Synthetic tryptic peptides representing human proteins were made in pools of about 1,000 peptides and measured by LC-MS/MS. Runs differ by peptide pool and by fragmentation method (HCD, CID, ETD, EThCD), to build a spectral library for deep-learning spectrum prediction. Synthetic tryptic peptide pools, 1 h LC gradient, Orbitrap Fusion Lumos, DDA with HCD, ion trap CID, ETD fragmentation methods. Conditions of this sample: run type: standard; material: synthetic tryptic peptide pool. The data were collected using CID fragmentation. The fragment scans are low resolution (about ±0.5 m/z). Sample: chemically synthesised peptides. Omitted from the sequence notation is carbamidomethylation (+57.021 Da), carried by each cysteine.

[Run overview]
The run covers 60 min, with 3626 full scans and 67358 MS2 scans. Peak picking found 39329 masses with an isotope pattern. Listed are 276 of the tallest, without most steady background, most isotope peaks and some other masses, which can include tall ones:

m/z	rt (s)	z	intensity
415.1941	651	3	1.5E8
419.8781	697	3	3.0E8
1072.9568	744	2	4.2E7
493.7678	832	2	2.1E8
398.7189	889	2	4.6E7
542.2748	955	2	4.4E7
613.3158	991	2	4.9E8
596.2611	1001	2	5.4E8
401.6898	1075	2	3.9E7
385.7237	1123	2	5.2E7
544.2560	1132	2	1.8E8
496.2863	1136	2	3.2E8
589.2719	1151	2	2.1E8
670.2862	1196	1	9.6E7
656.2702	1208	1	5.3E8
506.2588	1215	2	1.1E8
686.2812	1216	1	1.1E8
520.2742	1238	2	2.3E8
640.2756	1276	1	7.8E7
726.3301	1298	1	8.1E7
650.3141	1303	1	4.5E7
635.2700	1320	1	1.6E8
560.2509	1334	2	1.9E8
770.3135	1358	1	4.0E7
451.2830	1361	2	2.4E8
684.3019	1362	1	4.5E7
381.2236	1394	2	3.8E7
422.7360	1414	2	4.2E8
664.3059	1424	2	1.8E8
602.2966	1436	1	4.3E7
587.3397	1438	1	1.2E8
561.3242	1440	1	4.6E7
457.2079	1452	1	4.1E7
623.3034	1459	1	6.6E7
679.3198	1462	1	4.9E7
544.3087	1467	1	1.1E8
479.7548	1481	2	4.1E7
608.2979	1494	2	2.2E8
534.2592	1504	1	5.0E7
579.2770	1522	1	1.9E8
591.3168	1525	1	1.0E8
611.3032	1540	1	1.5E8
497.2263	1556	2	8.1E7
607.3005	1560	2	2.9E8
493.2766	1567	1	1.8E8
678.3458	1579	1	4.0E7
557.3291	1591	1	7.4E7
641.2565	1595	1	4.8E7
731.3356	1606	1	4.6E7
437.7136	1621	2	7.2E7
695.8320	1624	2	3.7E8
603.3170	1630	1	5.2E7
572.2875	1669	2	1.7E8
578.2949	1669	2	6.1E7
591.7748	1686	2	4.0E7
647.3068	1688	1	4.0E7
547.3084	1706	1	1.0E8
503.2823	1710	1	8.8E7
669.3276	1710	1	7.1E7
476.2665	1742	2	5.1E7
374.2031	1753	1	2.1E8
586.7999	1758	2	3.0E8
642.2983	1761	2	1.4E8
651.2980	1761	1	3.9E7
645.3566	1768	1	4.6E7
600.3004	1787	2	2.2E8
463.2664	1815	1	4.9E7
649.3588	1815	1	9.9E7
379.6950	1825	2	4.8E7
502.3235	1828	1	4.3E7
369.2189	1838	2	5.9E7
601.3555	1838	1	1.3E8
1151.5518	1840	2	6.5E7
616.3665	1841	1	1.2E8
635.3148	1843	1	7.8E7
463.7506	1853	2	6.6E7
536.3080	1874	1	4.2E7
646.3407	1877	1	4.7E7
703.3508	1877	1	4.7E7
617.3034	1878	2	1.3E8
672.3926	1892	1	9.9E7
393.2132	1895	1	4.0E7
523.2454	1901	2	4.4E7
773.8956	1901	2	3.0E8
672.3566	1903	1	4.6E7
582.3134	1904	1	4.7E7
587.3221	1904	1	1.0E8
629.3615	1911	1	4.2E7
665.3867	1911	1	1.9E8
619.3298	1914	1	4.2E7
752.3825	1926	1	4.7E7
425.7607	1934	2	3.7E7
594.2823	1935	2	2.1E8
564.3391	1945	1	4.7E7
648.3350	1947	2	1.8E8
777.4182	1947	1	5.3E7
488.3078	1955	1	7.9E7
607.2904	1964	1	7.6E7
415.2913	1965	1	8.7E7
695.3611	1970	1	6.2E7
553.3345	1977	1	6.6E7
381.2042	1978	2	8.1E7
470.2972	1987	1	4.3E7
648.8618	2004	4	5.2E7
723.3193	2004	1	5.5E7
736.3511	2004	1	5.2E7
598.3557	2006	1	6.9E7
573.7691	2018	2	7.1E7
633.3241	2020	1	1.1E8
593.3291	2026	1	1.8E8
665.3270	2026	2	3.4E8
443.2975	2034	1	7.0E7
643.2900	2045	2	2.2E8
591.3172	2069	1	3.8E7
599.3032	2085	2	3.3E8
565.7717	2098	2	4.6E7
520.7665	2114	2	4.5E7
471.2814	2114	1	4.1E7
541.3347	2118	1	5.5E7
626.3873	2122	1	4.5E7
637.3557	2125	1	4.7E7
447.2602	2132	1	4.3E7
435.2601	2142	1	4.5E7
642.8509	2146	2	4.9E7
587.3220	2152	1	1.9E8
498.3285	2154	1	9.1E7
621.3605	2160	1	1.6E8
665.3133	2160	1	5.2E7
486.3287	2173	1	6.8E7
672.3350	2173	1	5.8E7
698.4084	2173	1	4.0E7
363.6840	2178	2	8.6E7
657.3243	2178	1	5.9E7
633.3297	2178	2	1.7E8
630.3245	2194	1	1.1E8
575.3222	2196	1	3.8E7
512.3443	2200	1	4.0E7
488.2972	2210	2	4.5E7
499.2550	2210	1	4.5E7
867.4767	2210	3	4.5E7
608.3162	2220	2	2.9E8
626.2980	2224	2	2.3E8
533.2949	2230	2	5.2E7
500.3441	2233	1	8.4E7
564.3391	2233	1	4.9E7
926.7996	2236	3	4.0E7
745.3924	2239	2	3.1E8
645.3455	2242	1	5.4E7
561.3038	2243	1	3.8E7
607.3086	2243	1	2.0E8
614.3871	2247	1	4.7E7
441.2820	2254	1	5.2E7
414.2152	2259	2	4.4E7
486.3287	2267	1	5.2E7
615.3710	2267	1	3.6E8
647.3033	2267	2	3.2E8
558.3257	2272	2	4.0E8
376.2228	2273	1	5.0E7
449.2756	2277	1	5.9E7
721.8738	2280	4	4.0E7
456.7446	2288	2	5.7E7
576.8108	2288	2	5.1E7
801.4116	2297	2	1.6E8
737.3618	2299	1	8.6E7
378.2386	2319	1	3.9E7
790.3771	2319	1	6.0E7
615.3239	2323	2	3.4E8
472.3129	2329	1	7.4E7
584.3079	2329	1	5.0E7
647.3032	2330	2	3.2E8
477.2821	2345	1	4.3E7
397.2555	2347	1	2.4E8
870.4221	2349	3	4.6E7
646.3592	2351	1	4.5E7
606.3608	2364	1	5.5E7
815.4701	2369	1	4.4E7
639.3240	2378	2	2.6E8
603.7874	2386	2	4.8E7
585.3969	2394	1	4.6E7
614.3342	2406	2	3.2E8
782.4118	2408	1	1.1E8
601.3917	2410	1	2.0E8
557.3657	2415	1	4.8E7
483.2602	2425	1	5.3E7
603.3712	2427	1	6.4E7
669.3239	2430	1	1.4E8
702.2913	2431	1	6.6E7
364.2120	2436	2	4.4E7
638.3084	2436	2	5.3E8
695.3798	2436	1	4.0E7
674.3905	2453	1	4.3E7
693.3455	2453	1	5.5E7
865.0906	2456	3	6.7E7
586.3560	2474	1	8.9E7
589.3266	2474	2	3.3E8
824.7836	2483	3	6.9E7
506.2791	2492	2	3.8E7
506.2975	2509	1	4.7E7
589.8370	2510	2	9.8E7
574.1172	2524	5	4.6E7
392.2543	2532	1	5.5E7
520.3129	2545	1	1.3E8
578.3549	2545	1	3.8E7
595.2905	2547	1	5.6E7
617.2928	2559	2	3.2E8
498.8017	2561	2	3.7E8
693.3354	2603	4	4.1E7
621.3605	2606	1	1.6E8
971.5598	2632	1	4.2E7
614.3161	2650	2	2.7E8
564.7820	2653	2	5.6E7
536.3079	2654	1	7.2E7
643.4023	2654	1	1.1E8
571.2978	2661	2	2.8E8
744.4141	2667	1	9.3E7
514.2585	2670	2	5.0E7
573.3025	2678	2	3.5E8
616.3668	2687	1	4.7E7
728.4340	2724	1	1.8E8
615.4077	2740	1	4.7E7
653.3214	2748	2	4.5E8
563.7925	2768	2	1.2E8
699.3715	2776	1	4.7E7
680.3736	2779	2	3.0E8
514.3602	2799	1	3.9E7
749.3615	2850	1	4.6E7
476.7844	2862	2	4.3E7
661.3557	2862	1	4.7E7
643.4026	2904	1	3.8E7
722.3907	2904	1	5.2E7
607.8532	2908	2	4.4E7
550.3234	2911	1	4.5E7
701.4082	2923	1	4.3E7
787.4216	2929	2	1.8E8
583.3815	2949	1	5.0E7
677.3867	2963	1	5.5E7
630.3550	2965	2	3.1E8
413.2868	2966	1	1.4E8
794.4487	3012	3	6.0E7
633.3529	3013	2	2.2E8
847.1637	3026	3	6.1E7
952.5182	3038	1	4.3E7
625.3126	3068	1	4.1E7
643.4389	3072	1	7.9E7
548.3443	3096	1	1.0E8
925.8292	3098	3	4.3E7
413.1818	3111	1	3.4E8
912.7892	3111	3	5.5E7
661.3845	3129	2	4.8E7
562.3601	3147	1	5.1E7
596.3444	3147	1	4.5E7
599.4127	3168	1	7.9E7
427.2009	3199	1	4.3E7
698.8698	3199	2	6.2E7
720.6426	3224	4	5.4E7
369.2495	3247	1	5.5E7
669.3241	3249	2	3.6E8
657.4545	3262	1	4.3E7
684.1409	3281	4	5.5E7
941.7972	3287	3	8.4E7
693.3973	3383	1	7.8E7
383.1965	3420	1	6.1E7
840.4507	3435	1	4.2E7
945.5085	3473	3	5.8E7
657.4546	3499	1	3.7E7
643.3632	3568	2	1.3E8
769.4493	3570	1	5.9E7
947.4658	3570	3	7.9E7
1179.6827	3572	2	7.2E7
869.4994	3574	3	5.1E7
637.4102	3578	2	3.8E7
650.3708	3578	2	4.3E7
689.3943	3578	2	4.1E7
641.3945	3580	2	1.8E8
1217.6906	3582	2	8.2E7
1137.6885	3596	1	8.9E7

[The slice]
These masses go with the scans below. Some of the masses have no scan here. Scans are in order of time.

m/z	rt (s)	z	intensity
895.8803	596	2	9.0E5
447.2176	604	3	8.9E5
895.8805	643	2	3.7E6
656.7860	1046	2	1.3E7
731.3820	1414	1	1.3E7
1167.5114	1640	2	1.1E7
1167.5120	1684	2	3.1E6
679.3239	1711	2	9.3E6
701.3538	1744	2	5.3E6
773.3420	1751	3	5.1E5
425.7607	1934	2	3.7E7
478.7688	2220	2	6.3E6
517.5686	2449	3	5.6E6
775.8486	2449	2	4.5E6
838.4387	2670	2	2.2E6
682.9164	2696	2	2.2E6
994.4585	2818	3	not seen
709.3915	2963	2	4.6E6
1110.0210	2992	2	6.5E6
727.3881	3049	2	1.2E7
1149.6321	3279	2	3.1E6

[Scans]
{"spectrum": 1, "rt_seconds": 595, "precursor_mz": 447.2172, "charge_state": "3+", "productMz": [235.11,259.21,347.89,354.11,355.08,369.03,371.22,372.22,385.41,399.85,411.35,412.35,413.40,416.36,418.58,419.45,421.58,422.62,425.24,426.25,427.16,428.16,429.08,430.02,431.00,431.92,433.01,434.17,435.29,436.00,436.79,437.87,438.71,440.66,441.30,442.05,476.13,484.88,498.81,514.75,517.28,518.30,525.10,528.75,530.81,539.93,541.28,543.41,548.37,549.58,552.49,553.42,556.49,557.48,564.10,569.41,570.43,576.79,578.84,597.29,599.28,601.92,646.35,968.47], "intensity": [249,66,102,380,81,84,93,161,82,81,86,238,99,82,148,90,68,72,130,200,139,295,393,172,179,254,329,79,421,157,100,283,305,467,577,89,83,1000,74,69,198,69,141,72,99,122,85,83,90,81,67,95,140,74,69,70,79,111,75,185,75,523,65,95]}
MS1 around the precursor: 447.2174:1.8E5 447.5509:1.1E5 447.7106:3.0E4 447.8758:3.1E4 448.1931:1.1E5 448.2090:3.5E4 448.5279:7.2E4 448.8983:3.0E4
Peptide: HPHPPQEPSADK, high
Fragment annotation: 484.88 is y9++, 441.30 is precursor-H2O+++, 601.92 is y11++, 354.11 is b3-H2O, 235.11 is b2, 412.35 is b7++, 517.28 is y5, 597.29 is b11++, 372.22 is b3, 539.93 is b10++, 347.89 is b6++, 530.81 is b10-H2O++, 968.47 is y9, 553.42 is y10++, 548.37 is b5-H2O, 355.08 is b3-H2O 13C, 518.30 is y5 13C, 259.21 is y5++, 646.35 is y6

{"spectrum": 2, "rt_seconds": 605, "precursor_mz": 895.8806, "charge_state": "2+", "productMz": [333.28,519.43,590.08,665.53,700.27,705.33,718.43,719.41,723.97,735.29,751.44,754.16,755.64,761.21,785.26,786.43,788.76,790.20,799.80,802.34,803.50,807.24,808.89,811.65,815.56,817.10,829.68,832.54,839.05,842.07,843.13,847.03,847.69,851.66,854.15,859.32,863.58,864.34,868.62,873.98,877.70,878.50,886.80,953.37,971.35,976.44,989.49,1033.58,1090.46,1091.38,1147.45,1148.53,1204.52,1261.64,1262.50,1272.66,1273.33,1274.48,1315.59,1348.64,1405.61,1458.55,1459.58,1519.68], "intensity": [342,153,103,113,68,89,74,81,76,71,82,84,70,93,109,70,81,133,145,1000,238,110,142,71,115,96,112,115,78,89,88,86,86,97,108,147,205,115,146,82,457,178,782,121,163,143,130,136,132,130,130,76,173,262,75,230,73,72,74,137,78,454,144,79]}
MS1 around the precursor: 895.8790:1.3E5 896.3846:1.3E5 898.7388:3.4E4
Peptide: SSPGGGSGGGGGSSPGEADTGR, high
Fragment annotation: 802.34 is y8, 886.80 is precursor-H2O++, 1458.55 is b19, 333.28 is y3, 1261.64 is y15, 803.50 is y8 13C, 1272.66 is b17, 1204.52 is y14, 971.35 is b14-H2O, 519.43 is y5, 1459.58 is b19 13C, 976.44 is y10, 808.89 is y20++, 1348.64 is y16, 1033.58 is y11, 1090.46 is y12, 989.49 is b14, 1147.45 is y13, 815.56 is b12, 705.33 is y7, 1519.68 is y19, 1405.61 is y17, 1148.53 is y13 13C, 1262.50 is y15 13C, 1315.59 is a18

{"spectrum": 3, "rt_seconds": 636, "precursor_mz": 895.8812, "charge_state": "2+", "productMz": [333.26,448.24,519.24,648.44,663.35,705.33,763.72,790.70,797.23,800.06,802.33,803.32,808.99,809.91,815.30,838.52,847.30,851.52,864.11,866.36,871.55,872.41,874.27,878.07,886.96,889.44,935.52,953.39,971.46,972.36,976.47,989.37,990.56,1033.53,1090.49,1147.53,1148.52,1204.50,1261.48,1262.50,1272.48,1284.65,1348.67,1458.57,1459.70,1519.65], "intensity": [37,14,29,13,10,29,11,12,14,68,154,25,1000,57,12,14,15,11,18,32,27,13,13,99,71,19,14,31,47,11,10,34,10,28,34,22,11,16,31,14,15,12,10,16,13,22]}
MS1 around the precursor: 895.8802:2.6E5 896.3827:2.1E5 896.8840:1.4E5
The same precursor as scan 2. Recurring here: scan 2's y8, y10, y11, y12, y13, y15, y19 and y20++.
Peptide: SSPGGGSGGGGGSSPGEADTGR, high
Fragment annotation: 808.99 is y20++, 802.33 is y8, 886.96 is precursor-H2O++, 971.46 is b14-H2O, 333.26 is y3, 989.37 is b14, 1090.49 is y12, 1261.48 is y15, 519.24 is y5, 705.33 is y7, 1033.53 is y11, 803.32 is y8 13C, 1519.65 is y19, 1147.53 is y13, 889.44 is y9, 1458.57 is b19, 1272.48 is b17, 1262.50 is y15 13C, 448.24 is y4, 1459.70 is b19 13C, 815.30 is b12, 972.36 is b14-H2O 13C, 1148.52 is y13 13C, 990.56 is b14 13C, 976.47 is y10

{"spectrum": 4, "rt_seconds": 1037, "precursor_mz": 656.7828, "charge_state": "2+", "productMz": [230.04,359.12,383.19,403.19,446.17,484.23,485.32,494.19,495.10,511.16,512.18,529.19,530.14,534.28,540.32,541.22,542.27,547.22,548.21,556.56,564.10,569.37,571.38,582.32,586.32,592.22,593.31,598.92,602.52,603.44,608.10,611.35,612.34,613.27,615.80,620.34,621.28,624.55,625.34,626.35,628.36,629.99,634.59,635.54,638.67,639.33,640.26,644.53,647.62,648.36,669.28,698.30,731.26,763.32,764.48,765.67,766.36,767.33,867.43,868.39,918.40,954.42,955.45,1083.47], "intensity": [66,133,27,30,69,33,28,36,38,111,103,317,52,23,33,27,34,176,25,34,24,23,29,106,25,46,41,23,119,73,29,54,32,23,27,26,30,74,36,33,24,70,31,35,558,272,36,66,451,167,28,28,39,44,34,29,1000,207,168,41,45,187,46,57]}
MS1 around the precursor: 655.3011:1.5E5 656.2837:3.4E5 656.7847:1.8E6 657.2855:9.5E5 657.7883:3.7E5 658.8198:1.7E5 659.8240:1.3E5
Peptide: NDESTPSPTEVH, fairly high
Fragment annotation: 766.36 is y7, 647.62 is precursor-H2O++, 529.19 is b5-H2O, 767.33 is y7 13C, 954.42 is y9, 547.22 is b5, 867.43 is y8, 359.12 is b3, 582.32 is y5, 446.17 is b4, 230.04 is b2, 1083.47 is y10, 955.45 is y9 13C, 868.39 is y8 13C, 731.26 is b7, 542.27 is y10++, 669.28 is y6, 548.21 is b5 13C

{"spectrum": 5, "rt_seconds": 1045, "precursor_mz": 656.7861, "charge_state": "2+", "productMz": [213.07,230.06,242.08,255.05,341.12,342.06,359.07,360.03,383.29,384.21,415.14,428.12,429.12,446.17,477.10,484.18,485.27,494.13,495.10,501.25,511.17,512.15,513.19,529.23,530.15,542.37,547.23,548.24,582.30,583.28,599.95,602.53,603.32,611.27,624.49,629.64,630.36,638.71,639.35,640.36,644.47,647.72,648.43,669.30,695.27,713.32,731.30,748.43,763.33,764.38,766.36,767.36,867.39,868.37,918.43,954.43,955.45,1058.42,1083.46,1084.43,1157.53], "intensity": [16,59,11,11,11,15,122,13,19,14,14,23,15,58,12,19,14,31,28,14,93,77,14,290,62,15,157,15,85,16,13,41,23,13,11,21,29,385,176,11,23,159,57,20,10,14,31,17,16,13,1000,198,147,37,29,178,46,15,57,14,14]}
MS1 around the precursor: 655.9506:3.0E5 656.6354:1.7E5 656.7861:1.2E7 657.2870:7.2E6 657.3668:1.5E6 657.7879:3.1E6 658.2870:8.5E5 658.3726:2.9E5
The same precursor as scan 4 and at about the same time. Recurring here: that scan's b4, b5, b7, y5, y7, y8, y9 and y10.
Peptide: NDESTPSPTEVH, high
Fragment annotation: 766.36 is y7, 529.23 is b5-H2O, 767.36 is y7 13C, 954.43 is y9, 647.72 is precursor-H2O++, 547.23 is b5, 867.39 is y8, 359.07 is b3, 582.30 is y5, 230.06 is b2, 446.17 is b4, 1083.46 is y10, 955.45 is y9 13C, 868.37 is y8 13C, 731.30 is b7, 428.12 is b4-H2O, 583.28 is y5 13C, 548.24 is b5 13C, 1084.43 is y10 13C, 360.03 is b3 13C

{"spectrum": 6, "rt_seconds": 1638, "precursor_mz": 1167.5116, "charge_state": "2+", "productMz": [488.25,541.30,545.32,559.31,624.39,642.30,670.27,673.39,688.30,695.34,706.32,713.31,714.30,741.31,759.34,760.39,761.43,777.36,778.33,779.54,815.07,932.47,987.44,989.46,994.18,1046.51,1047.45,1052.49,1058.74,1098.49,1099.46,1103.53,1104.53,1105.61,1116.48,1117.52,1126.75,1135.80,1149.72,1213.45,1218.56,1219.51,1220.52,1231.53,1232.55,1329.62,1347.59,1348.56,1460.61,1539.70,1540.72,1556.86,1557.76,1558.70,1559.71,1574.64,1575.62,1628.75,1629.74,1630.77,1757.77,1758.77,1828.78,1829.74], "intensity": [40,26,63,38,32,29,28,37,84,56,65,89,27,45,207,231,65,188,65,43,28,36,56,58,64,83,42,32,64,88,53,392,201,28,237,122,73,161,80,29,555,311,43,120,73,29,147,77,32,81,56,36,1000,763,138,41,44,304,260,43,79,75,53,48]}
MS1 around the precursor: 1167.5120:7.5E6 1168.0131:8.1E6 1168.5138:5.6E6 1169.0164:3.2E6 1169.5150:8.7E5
Peptide: M[Oxidation]AEGTAEAPLEN[Deamidated]GGGGDSGAGALER, high
Fragment annotation: 1557.76 is y17, 1558.70 is y17 13C, 1218.56 is y14, 1103.53 is y13, 1219.51 is y14 13C, 1628.75 is y18, 1629.74 is y18 13C, 1116.48 is b11, 760.39 is y8, 759.34 is b8-H2O, 1104.53 is y13 13C, 777.36 is b8, 1347.59 is y15, 1117.52 is b11 13C, 1231.53 is b12, 1098.49 is b11-H2O, 688.30 is b7-H2O, 1046.51 is y12, 1539.70 is y17-H2O, 1757.77 is y19, 1348.56 is y15 13C, 1758.77 is y19 13C, 1232.55 is b12 13C, 778.33 is b8 13C, 706.32 is b7, 761.43 is y8 13C, 1058.74 is y23++, 994.18 is y22++, 545.32 is y5, 989.46 is y11, 987.44 is b10, 1575.62 is b17 13C, 1047.45 is y12 13C, 1574.64 is b17, 559.31 is b6-H2O, 673.39 is y7, 932.47 is y10, 1460.61 is y16, 1213.45 is b12-H2O, 1329.62 is y15-H2O, 815.07 is y18++

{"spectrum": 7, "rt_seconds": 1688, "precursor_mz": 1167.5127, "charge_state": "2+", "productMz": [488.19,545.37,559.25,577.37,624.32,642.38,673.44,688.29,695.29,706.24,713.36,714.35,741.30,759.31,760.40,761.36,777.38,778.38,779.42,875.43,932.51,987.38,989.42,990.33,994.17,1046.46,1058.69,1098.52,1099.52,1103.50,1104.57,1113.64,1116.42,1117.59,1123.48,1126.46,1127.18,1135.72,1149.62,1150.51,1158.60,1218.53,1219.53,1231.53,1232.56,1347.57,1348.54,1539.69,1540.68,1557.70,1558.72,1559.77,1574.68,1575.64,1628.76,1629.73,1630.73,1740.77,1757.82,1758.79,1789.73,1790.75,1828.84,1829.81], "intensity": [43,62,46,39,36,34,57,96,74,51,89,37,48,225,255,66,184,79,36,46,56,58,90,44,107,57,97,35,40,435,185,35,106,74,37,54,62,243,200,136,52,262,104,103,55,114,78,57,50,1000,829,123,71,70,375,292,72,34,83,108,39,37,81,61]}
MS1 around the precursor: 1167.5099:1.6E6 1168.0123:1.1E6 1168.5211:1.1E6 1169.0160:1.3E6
Same precursor as scan 6. Recurring here: that scan's y13, y14, y15, y17, y18, y19, y22++ and y23++.
Peptide: M[Oxidation]AEGTAEAPLEN[Deamidated]GGGGDSGAGALER, high
Fragment annotation: 1557.70 is y17, 1558.72 is y17 13C, 1103.50 is y13, 1628.76 is y18, 1629.73 is y18 13C, 1218.53 is y14, 760.40 is y8, 759.31 is b8-H2O, 1104.57 is y13 13C, 777.38 is b8, 1347.57 is y15, 1758.79 is y19 13C, 994.17 is y22++, 1116.42 is b11, 1219.53 is y14 13C, 1231.53 is b12, 1058.69 is y23++, 688.29 is b7-H2O, 989.42 is y11, 1757.82 is y19, 1828.84 is y20, 778.38 is b8 13C, 1348.54 is y15 13C, 1117.59 is b11 13C, 1574.68 is b17, 1575.64 is b17 13C, 761.36 is y8 13C, 545.37 is y5, 987.38 is b10, 1539.69 is y17-H2O, 1046.46 is y12, 673.44 is y7, 932.51 is y10, 1232.56 is b12 13C, 1158.60 is precursor-H2O++, 706.24 is b7, 875.43 is y9, 559.25 is b6-H2O, 990.33 is y11 13C, 577.37 is b6, 1789.73 is b20, 1790.75 is b20 13C, 1098.52 is b11-H2O, 1740.77 is y19-NH3

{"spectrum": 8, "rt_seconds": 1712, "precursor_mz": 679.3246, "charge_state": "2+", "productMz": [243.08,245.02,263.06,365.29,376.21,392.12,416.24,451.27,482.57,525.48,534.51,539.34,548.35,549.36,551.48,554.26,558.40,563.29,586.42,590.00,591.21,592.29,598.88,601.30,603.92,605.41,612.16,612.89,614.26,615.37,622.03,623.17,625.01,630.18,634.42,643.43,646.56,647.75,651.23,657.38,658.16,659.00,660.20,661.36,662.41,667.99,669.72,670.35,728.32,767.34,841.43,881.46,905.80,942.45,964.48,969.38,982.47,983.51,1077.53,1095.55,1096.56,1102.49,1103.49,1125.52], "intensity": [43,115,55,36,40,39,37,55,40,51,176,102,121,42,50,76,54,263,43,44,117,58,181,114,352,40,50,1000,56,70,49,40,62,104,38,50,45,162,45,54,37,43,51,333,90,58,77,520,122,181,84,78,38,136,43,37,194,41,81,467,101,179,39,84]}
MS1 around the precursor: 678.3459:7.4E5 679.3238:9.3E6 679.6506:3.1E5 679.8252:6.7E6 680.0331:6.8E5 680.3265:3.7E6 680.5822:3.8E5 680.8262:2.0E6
Peptide: VGVCTLHGGTLED, high
Fragment annotation: 612.89 is b12++, 670.35 is precursor-H2O++, 1095.55 is b11, 603.92 is b12-H2O++, 982.47 is b10, 767.34 is b7, 1102.49 is y10, 942.45 is y9, 728.32 is y7, 548.35 is b11++, 591.21 is y6, 245.02 is y2-H2O, 601.30 is y11++, 630.18 is b6 or y12++, 1096.56 is b11 13C, 841.43 is y8, 1077.53 is b11-H2O, 881.46 is b9, 592.29 is y6 13C, 263.06 is y2, 964.48 is b10-H2O, 983.51 is b10 13C, 376.21 is y3, 1103.49 is y10 13C, 416.24 is b4

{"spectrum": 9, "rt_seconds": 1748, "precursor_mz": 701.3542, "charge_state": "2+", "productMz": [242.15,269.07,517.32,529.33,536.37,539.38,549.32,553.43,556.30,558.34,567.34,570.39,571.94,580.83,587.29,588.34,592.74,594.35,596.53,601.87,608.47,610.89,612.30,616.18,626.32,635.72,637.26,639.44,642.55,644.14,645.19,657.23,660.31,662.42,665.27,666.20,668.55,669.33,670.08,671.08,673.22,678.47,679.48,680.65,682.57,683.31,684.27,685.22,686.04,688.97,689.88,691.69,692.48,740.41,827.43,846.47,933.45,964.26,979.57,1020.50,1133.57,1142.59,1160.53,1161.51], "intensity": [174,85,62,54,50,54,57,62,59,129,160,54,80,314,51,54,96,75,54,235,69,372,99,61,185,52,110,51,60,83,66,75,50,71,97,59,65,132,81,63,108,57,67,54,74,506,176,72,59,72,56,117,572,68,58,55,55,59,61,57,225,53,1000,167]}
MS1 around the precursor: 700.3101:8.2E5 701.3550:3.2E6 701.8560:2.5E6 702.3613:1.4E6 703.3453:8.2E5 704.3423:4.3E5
Peptide: LQPVHSPSSSLSY, high
Fragment annotation: 1160.53 is y11, 692.48 is precursor-H2O++, 610.89 is b12++, 580.83 is y11++, 1133.57 is b11, 242.15 is b2, 1161.51 is y11 13C, 567.34 is b11++, 558.34 is b5-NH3, 269.07 is y2, 571.94 is y11-H2O++, 662.42 is b6, 740.41 is y7, 556.30 is y5, 827.43 is y8, 1020.50 is b10, 846.47 is b8, 933.45 is b9, 1142.59 is y11-H2O

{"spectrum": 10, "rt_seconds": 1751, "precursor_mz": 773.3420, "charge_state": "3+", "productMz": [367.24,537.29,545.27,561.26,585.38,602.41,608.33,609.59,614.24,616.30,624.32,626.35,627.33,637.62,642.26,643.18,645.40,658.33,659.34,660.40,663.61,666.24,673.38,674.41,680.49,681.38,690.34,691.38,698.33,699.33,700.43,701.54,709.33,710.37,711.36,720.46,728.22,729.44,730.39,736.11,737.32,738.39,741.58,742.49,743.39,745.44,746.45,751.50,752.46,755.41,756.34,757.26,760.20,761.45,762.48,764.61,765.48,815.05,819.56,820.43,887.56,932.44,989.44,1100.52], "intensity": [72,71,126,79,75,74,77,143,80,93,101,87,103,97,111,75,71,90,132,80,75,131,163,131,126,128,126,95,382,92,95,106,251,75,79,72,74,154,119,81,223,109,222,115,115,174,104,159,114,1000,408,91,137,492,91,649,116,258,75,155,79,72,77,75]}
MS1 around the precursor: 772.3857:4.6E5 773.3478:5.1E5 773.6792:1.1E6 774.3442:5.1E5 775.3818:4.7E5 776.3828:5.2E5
Against scan 6, this peptide measures about 16.00 Da lighter. The peaks in common include scan 6's y5, y7, y10, y11 and y18++. Moved by the same mass: that scan's b7 to 690.34, b8 to 761.45, b11 to 1100.52.
Peptide: MAEGTAEAPLEN[Deamidated]GGGGDSGAGALER, fairly high
Fragment annotation: 761.45 is b8, 815.05 is y18++, 673.38 is y7, 690.34 is b7, 545.27 is y5, 616.30 is y6, 762.48 is b8 13C, 887.56 is b20++, 561.26 is b6, 608.33 is b12++, 989.44 is y11, 1100.52 is b11, 932.44 is y10

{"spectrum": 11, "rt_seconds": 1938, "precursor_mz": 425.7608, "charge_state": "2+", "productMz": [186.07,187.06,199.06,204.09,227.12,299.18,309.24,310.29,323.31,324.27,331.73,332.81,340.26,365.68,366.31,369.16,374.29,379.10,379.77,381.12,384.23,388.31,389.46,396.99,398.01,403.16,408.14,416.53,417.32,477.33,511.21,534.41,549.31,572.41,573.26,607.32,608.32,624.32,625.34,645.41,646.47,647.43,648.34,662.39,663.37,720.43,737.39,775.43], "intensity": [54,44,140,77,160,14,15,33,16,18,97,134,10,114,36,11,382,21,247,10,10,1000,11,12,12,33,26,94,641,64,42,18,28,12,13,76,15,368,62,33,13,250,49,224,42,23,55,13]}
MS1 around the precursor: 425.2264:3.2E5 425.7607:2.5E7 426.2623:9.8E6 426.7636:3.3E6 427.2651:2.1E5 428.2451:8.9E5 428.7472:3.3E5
Peptide: ILIHGLQG, high
Fragment annotation: 388.31 is b7++, 374.29 is y4, 624.32 is y6, 647.43 is b6, 227.12 is b2, 199.06 is a2, 416.53 is precursor-H2O++, 204.09 is y2, 607.32 is y6-NH3, 477.33 is b4, 625.34 is y6 13C, 737.39 is y7, 186.07 is y2-H2O, 648.34 is b6 13C, 511.21 is y5, 720.43 is y7-NH3, 608.32 is y6-NH3 13C, 775.43 is b7

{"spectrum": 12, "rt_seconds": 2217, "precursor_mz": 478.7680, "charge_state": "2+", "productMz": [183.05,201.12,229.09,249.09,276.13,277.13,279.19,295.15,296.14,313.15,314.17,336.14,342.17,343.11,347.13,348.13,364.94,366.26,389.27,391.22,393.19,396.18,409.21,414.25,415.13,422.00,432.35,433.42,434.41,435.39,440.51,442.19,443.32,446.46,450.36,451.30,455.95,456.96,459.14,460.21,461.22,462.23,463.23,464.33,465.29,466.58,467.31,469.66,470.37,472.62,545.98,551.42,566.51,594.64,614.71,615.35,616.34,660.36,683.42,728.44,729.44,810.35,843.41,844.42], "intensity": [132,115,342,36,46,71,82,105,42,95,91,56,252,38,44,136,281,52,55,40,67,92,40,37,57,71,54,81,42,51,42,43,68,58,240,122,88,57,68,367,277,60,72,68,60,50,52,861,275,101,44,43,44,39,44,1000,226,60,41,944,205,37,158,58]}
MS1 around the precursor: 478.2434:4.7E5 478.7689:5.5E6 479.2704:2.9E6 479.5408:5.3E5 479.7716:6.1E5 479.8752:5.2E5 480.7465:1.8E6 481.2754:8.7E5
Peptide: LDLPELEK, high
Fragment annotation: 615.35 is y5, 728.44 is y6, 469.66 is precursor-H2O++, 229.09 is b2, 364.94 is y6++, 342.17 is b3, 616.34 is y5 13C, 729.44 is y6 13C, 843.41 is y7, 201.12 is a2, 844.42 is y7 13C, 389.27 is y3, 276.13 is y2, 810.35 is b7

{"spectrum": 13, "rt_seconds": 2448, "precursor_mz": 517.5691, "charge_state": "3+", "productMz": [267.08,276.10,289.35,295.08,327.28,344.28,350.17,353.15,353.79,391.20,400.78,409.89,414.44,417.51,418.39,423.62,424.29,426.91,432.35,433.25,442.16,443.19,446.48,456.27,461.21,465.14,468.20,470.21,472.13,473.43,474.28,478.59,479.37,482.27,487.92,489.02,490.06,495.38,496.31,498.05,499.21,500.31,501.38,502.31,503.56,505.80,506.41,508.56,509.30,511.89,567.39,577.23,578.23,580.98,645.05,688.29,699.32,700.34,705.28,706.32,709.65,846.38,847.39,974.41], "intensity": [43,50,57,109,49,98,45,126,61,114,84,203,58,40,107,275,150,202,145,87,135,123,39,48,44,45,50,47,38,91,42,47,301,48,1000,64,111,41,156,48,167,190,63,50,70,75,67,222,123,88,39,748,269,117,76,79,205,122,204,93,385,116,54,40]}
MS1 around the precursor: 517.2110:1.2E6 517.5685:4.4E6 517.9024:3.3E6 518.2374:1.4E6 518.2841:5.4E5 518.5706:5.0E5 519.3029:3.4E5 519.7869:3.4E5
Peptide: DIHGFEFQWKED, high
Fragment annotation: 487.92 is b8++, 577.23 is y4, 709.65 is b11++, 479.37 is y11+++ or b8-NH3++, 423.62 is b7++, 578.23 is y4 13C, 699.32 is b6, 705.28 is y5, 426.91 is y6++, 353.15 is y5++, 700.34 is b6 13C, 580.98 is b9++, 846.38 is b7, 391.20 is y3, 706.32 is y5 13C, 511.89 is precursor-H2O+++, 688.29 is y5-NH3, 645.05 is b10++, 847.39 is b7 13C, 350.17 is b6++, 974.41 is b8

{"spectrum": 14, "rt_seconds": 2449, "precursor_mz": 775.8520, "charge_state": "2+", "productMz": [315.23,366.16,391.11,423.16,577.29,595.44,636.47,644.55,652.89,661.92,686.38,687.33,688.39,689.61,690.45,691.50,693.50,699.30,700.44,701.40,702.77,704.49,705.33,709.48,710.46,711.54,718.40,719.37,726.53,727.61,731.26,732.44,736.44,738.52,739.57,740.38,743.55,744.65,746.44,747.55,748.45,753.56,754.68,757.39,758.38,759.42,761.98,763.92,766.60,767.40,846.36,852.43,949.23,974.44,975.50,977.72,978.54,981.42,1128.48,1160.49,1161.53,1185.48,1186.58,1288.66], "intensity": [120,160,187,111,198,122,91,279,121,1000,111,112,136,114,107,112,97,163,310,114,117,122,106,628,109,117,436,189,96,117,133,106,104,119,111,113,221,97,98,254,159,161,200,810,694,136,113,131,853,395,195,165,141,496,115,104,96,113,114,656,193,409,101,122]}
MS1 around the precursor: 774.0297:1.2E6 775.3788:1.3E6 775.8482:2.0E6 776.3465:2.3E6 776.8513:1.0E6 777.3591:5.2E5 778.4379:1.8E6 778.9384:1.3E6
Same neutral mass as scan 13, at another charge and at about the same time. Recurring here: that scan's b6, b7, b8, y3, y4 and y5.
Peptide: DIHGFEFQWKED, high
Fragment annotation: 661.92 is y10++, 766.60 is precursor-H2O++, 1160.49 is b9, 709.48 is b11++ or y11-H2O++, 974.44 is b8, 718.40 is y11++, 1185.48 is y9, 577.29 is y4, 846.36 is b7, 1161.53 is b9 13C, 391.11 is y3, 852.43 is y6, 699.30 is b6, 366.16 is b3, 1288.66 is b10, 975.50 is b8 13C, 1128.48 is y8, 981.42 is y7, 687.33 is y5-H2O, 423.16 is b4, 705.33 is y5, 1186.58 is y9 13C

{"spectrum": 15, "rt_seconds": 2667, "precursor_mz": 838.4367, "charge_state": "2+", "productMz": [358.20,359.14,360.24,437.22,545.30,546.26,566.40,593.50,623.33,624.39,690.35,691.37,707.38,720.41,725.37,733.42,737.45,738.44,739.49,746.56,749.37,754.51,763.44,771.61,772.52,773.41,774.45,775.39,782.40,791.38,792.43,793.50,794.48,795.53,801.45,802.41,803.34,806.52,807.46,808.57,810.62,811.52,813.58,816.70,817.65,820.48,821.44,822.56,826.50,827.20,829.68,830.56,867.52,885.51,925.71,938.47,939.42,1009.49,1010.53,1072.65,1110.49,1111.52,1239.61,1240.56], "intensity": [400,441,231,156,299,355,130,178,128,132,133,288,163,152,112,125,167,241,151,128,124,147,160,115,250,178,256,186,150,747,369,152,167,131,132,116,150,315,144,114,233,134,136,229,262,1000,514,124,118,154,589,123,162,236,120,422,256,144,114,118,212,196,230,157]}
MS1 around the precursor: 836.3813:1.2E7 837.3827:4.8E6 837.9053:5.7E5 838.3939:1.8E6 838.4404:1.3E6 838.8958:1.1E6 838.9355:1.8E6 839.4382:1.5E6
Peptide: LPILETAFPAGEPHPS, high
Fragment annotation: 791.38 is y8, 829.68 is precursor-H2O++, 938.47 is y9, 792.43 is y8 13C, 939.42 is y9 13C, 738.44 is b7, 885.51 is b8, 1239.61 is b12 or y12, 1110.49 is y11, 867.52 is b8-H2O, 437.22 is y4 or b4, 720.41 is b7-H2O, 739.49 is b7 13C, 1009.49 is y10, 566.40 is b5, 623.33 is y6, 733.42 is y14++, 1010.53 is y10 13C

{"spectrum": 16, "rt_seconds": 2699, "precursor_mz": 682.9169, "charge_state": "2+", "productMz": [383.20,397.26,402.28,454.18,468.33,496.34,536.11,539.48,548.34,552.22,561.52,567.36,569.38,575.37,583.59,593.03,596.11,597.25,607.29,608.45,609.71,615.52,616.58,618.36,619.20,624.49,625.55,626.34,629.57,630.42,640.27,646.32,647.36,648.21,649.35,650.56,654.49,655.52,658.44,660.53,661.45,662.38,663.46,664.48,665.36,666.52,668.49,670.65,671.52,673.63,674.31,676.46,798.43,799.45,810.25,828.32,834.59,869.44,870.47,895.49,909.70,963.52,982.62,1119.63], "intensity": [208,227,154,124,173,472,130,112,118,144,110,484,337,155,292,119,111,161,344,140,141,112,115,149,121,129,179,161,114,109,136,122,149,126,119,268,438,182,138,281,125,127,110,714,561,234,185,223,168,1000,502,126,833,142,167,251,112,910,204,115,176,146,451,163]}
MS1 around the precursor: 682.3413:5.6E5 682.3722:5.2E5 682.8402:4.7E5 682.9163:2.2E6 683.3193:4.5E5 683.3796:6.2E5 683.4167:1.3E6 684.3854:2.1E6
Peptide: VVALLADPALGVAR, high
Fragment annotation: 673.63 is precursor-H2O++, 869.44 is y9, 798.43 is y8, 664.48 is b7-H2O, 567.36 is b6, 496.34 is b5, 982.62 is y10, 383.20 is b4, 870.47 is y9 13C, 468.33 is a5, 1119.63 is b12, 402.28 is y4, 963.52 is b10, 799.45 is y8 13C, 548.34 is y11++

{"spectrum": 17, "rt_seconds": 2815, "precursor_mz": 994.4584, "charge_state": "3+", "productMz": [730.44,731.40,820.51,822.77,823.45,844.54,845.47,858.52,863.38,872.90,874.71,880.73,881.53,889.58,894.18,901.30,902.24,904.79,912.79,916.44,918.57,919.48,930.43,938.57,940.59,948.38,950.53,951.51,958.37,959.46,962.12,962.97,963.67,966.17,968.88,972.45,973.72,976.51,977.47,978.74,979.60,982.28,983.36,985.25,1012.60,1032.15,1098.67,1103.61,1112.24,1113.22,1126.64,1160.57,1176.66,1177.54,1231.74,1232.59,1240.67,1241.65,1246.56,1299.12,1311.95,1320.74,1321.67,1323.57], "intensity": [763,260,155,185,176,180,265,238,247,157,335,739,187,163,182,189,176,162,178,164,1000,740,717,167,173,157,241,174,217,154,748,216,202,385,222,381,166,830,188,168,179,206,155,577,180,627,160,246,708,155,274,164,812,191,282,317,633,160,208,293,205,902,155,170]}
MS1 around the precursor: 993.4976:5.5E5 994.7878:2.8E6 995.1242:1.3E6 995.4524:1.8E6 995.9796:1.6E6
Peptide: DLLCQECSPYAAHLYDAEDPFTPLR, fairly high
Fragment annotation: 918.57 is y23+++, 1320.74 is y22++, 1176.66 is y20++, 730.44 is y6, 1112.24 is y19++, 1240.67 is y21++, 1032.15 is y18++, 1299.12 is b22++, 1126.64 is b19++, 845.47 is y7, 731.40 is y6 13C, 858.52 is y15++, 968.88 is b16++, 1323.57 is y11, 1160.57 is y10

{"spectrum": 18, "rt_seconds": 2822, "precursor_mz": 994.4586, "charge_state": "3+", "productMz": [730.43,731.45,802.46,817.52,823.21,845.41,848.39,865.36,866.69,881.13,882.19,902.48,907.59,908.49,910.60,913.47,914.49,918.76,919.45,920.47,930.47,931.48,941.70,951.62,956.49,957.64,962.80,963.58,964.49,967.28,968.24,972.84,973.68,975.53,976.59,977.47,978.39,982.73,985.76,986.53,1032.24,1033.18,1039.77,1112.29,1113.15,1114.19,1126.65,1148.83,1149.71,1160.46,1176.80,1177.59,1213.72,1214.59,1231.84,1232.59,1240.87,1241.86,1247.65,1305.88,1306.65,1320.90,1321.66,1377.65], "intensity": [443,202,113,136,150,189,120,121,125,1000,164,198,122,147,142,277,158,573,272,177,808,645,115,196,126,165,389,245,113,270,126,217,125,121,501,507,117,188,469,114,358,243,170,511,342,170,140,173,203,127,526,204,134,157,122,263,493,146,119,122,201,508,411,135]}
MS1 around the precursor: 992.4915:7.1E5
The same precursor as scan 17 and at about the same time. The peaks in common include that scan's y7, y10, y18++, y19++, y20++, y21++, y22++ and y23+++.
Peptide: DLLCQECSPYAAHLYDAEDPFTPLR, fairly high
Fragment annotation: 881.13 is y22+++, 918.76 is y23+++, 1176.80 is y20++, 1112.29 is y19++, 1320.90 is y22++, 1240.87 is y21++, 730.43 is y6, 1032.24 is y18++, 919.45 is b7, 731.45 is y6 13C, 845.41 is y7, 920.47 is b7 13C, 823.21 is y14++, 1126.65 is b19++, 1160.46 is y10, 956.49 is y8-H2O or y24+++

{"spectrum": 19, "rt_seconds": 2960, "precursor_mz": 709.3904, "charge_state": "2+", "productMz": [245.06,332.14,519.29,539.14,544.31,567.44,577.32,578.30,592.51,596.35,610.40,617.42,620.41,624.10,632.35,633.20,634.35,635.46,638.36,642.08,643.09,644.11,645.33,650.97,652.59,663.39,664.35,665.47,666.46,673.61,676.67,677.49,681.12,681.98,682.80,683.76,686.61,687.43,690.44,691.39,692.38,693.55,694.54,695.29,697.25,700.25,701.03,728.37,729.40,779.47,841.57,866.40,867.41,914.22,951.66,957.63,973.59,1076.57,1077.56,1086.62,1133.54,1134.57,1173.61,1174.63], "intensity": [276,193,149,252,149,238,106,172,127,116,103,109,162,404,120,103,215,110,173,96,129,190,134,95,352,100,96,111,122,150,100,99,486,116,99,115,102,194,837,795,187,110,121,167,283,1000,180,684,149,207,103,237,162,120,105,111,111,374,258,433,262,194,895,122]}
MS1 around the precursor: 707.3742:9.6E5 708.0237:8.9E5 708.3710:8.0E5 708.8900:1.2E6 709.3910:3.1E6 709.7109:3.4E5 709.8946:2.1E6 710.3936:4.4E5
Peptide: YSVKVLPWLSPE, high
Fragment annotation: 700.25 is precursor-H2O++, 1173.61 is b10, 690.44 is b6, 728.37 is y6, 1086.62 is b9, 245.06 is y2, 332.14 is y3 or b3-H2O, 729.40 is y6 13C, 1174.63 is b10 13C, 973.59 is b8, 577.32 is b5, 841.57 is y7

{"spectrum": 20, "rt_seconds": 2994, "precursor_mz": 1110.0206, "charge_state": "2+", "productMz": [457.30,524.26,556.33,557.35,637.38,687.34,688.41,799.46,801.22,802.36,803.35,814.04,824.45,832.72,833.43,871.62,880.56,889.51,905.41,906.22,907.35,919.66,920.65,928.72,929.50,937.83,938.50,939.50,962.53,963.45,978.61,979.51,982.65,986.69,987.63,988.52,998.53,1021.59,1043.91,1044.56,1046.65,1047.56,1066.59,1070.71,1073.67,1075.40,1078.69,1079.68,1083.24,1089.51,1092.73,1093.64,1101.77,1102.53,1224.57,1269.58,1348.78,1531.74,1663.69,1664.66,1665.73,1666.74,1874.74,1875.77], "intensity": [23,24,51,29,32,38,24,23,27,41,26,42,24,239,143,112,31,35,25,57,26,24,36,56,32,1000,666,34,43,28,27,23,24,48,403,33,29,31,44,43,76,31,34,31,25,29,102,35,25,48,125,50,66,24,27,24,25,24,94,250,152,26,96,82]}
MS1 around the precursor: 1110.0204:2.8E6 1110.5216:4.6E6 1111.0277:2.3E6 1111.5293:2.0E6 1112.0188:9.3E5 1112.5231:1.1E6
Peptide: VFVPLPGSTVM[Oxidation]LCDYKFDD, high
Fragment annotation: 937.83 is y16++, 832.72 is y14++, 1663.69 is y14, 556.33 is b5, 962.53 is y7, 802.36 is y6, 687.34 is y5, 880.56 is b9-H2O, 1075.40 is y8, 963.45 is y7 13C, 803.35 is y6 13C, 524.26 is y4

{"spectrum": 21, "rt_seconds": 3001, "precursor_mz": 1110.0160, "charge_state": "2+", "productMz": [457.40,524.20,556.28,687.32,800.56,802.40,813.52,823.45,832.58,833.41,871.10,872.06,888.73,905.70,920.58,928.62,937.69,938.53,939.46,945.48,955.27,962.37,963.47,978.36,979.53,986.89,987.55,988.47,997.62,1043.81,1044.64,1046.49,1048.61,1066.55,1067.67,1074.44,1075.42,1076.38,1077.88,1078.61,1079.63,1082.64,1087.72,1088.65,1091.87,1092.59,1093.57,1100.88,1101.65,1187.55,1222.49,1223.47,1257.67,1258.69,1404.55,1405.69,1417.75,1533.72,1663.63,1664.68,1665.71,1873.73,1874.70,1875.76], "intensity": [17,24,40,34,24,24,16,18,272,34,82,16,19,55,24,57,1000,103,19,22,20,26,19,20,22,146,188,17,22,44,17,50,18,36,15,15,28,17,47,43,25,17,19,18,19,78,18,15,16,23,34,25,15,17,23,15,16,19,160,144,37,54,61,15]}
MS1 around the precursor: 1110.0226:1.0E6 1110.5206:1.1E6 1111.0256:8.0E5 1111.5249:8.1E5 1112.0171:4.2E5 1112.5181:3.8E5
Same precursor as scan 20 and at about the same time. The peaks in common include that scan's y4, y5, y6, y7, y8, y14, y14++ and y16++.
Peptide: VFVPLPGSTVM[Oxidation]LCDYKFDD, fairly high
Fragment annotation: 937.69 is y16++, 832.58 is y14++, 1663.63 is y14, 986.89 is y17++, 1664.68 is y14 13C, 1874.70 is y16 13C, 1873.73 is y16, 556.28 is b5, 1222.49 is y9, 687.32 is y5, 1075.42 is y8, 962.37 is y7, 1223.47 is y9 13C, 802.40 is y6, 524.20 is y4, 1404.55 is y11-H2O, 997.62 is b10, 979.53 is b10-H2O, 963.47 is y7 13C, 1076.38 is y8 13C, 1417.75 is b13, 1405.69 is y11-H2O 13C, 1257.67 is b12

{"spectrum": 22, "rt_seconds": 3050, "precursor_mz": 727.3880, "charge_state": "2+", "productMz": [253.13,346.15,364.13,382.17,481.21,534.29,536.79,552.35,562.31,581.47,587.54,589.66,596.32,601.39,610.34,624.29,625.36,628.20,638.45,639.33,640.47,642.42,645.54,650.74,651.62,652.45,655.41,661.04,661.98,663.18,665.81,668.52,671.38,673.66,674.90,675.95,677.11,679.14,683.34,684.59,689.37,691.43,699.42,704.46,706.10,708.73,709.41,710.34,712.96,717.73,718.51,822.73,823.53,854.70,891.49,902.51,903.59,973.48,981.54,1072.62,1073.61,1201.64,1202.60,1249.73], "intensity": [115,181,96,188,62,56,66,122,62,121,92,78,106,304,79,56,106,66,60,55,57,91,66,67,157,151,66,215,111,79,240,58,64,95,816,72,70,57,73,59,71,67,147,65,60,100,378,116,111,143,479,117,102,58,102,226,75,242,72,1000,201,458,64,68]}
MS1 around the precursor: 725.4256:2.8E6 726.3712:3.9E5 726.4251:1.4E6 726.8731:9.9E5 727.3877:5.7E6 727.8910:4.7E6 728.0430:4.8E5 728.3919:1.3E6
Peptide: GLLTFRDVAVEFS, high
Fragment annotation: 1072.62 is b10, 674.90 is b12++, 718.51 is precursor-H2O++, 1201.64 is b11, 601.39 is b11++, 973.48 is b9, 902.51 is b8, 1073.61 is b10 13C, 382.17 is y3, 552.35 is y5, 253.13 is y2, 364.13 is y3-H2O, 642.42 is y11++, 903.59 is b8 13C, 1202.60 is b11 13C, 671.38 is b6-NH3, 481.21 is y4, 534.29 is y5-H2O

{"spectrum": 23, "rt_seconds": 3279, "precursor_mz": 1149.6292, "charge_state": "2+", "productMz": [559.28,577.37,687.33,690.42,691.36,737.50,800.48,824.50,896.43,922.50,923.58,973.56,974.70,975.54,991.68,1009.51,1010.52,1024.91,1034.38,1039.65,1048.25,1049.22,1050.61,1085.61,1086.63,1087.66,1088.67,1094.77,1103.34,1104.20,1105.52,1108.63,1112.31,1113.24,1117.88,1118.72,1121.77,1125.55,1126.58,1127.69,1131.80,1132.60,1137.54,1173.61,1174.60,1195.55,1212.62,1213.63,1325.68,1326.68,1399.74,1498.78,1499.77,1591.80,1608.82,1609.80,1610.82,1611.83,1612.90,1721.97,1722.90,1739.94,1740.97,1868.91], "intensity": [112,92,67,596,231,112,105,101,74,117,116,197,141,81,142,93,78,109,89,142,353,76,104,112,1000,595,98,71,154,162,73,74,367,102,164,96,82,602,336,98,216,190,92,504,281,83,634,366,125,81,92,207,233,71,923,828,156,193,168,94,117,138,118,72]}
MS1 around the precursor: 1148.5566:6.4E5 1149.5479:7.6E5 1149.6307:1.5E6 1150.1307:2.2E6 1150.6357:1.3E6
Relative to scan 19, this peptide measures about 880.48 Da heavier. The peaks in common include that scan's b5, b6, b8, b9 and b10. Shifted by that mass: that scan's y2 to 1125.55 (y10 here), y6 to 1608.82 (y14 here).
Peptide: YSVKVLPWLSPEVLQQNLQG, high
Fragment annotation: 1086.63 is b9, 1608.82 is y14, 1609.80 is y14 13C, 1212.62 is y11, 1125.55 is y10, 690.42 is b6, 1087.66 is b9 13C, 1173.61 is b10, 1112.31 is b19++, 1213.63 is y11 13C, 1048.25 is b18++, 1126.58 is y10 13C, 1174.60 is b10 13C, 1499.77 is b13 13C, 691.36 is b6 13C, 1498.78 is b13, 973.56 is b8, 1611.83 is b14, 1612.90 is b14 13C, 991.68 is b17++, 974.70 is b8 13C, 1739.94 is b15, 1325.68 is y12, 1740.97 is b15 13C, 1722.90 is b15-NH3, 559.28 is y5 or b5-H2O, 800.48 is y7, 1721.97 is y15 or b15-H2O, 1399.74 is b12, 577.37 is b5, 1195.55 is y11-NH3, 1326.68 is y12 13C, 1108.63 is y10-NH3, 1591.80 is y14-NH3, 687.33 is y6

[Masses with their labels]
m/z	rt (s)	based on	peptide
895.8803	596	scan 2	SSPGGGSGGGGGSSPGEADTGR
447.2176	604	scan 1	HPHPPQEPSADK
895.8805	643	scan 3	SSPGGGSGGGGGSSPGEADTGR
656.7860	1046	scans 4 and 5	NDESTPSPTEVH
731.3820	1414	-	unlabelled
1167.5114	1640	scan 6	M[Oxidation]AEGTAEAPLEN[Deamidated]GGGGDSGAGALER
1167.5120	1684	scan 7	M[Oxidation]AEGTAEAPLEN[Deamidated]GGGGDSGAGALER
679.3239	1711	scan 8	VGVCTLHGGTLED
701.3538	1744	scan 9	LQPVHSPSSSLSY
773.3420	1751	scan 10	MAEGTAEAPLEN[Deamidated]GGGGDSGAGALER
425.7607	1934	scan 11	ILIHGLQG
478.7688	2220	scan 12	LDLPELEK
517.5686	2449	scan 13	DIHGFEFQWKED
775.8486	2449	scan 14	DIHGFEFQWKED
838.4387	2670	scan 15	LPILETAFPAGEPHPS
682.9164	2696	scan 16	VVALLADPALGVAR
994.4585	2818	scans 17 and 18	DLLCQECSPYAAHLYDAEDPFTPLR
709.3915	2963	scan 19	YSVKVLPWLSPE
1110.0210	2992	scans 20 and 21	VFVPLPGSTVM[Oxidation]LCDYKFDD
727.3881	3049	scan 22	GLLTFRDVAVEFS
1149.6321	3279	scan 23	YSVKVLPWLSPEVLQQNLQG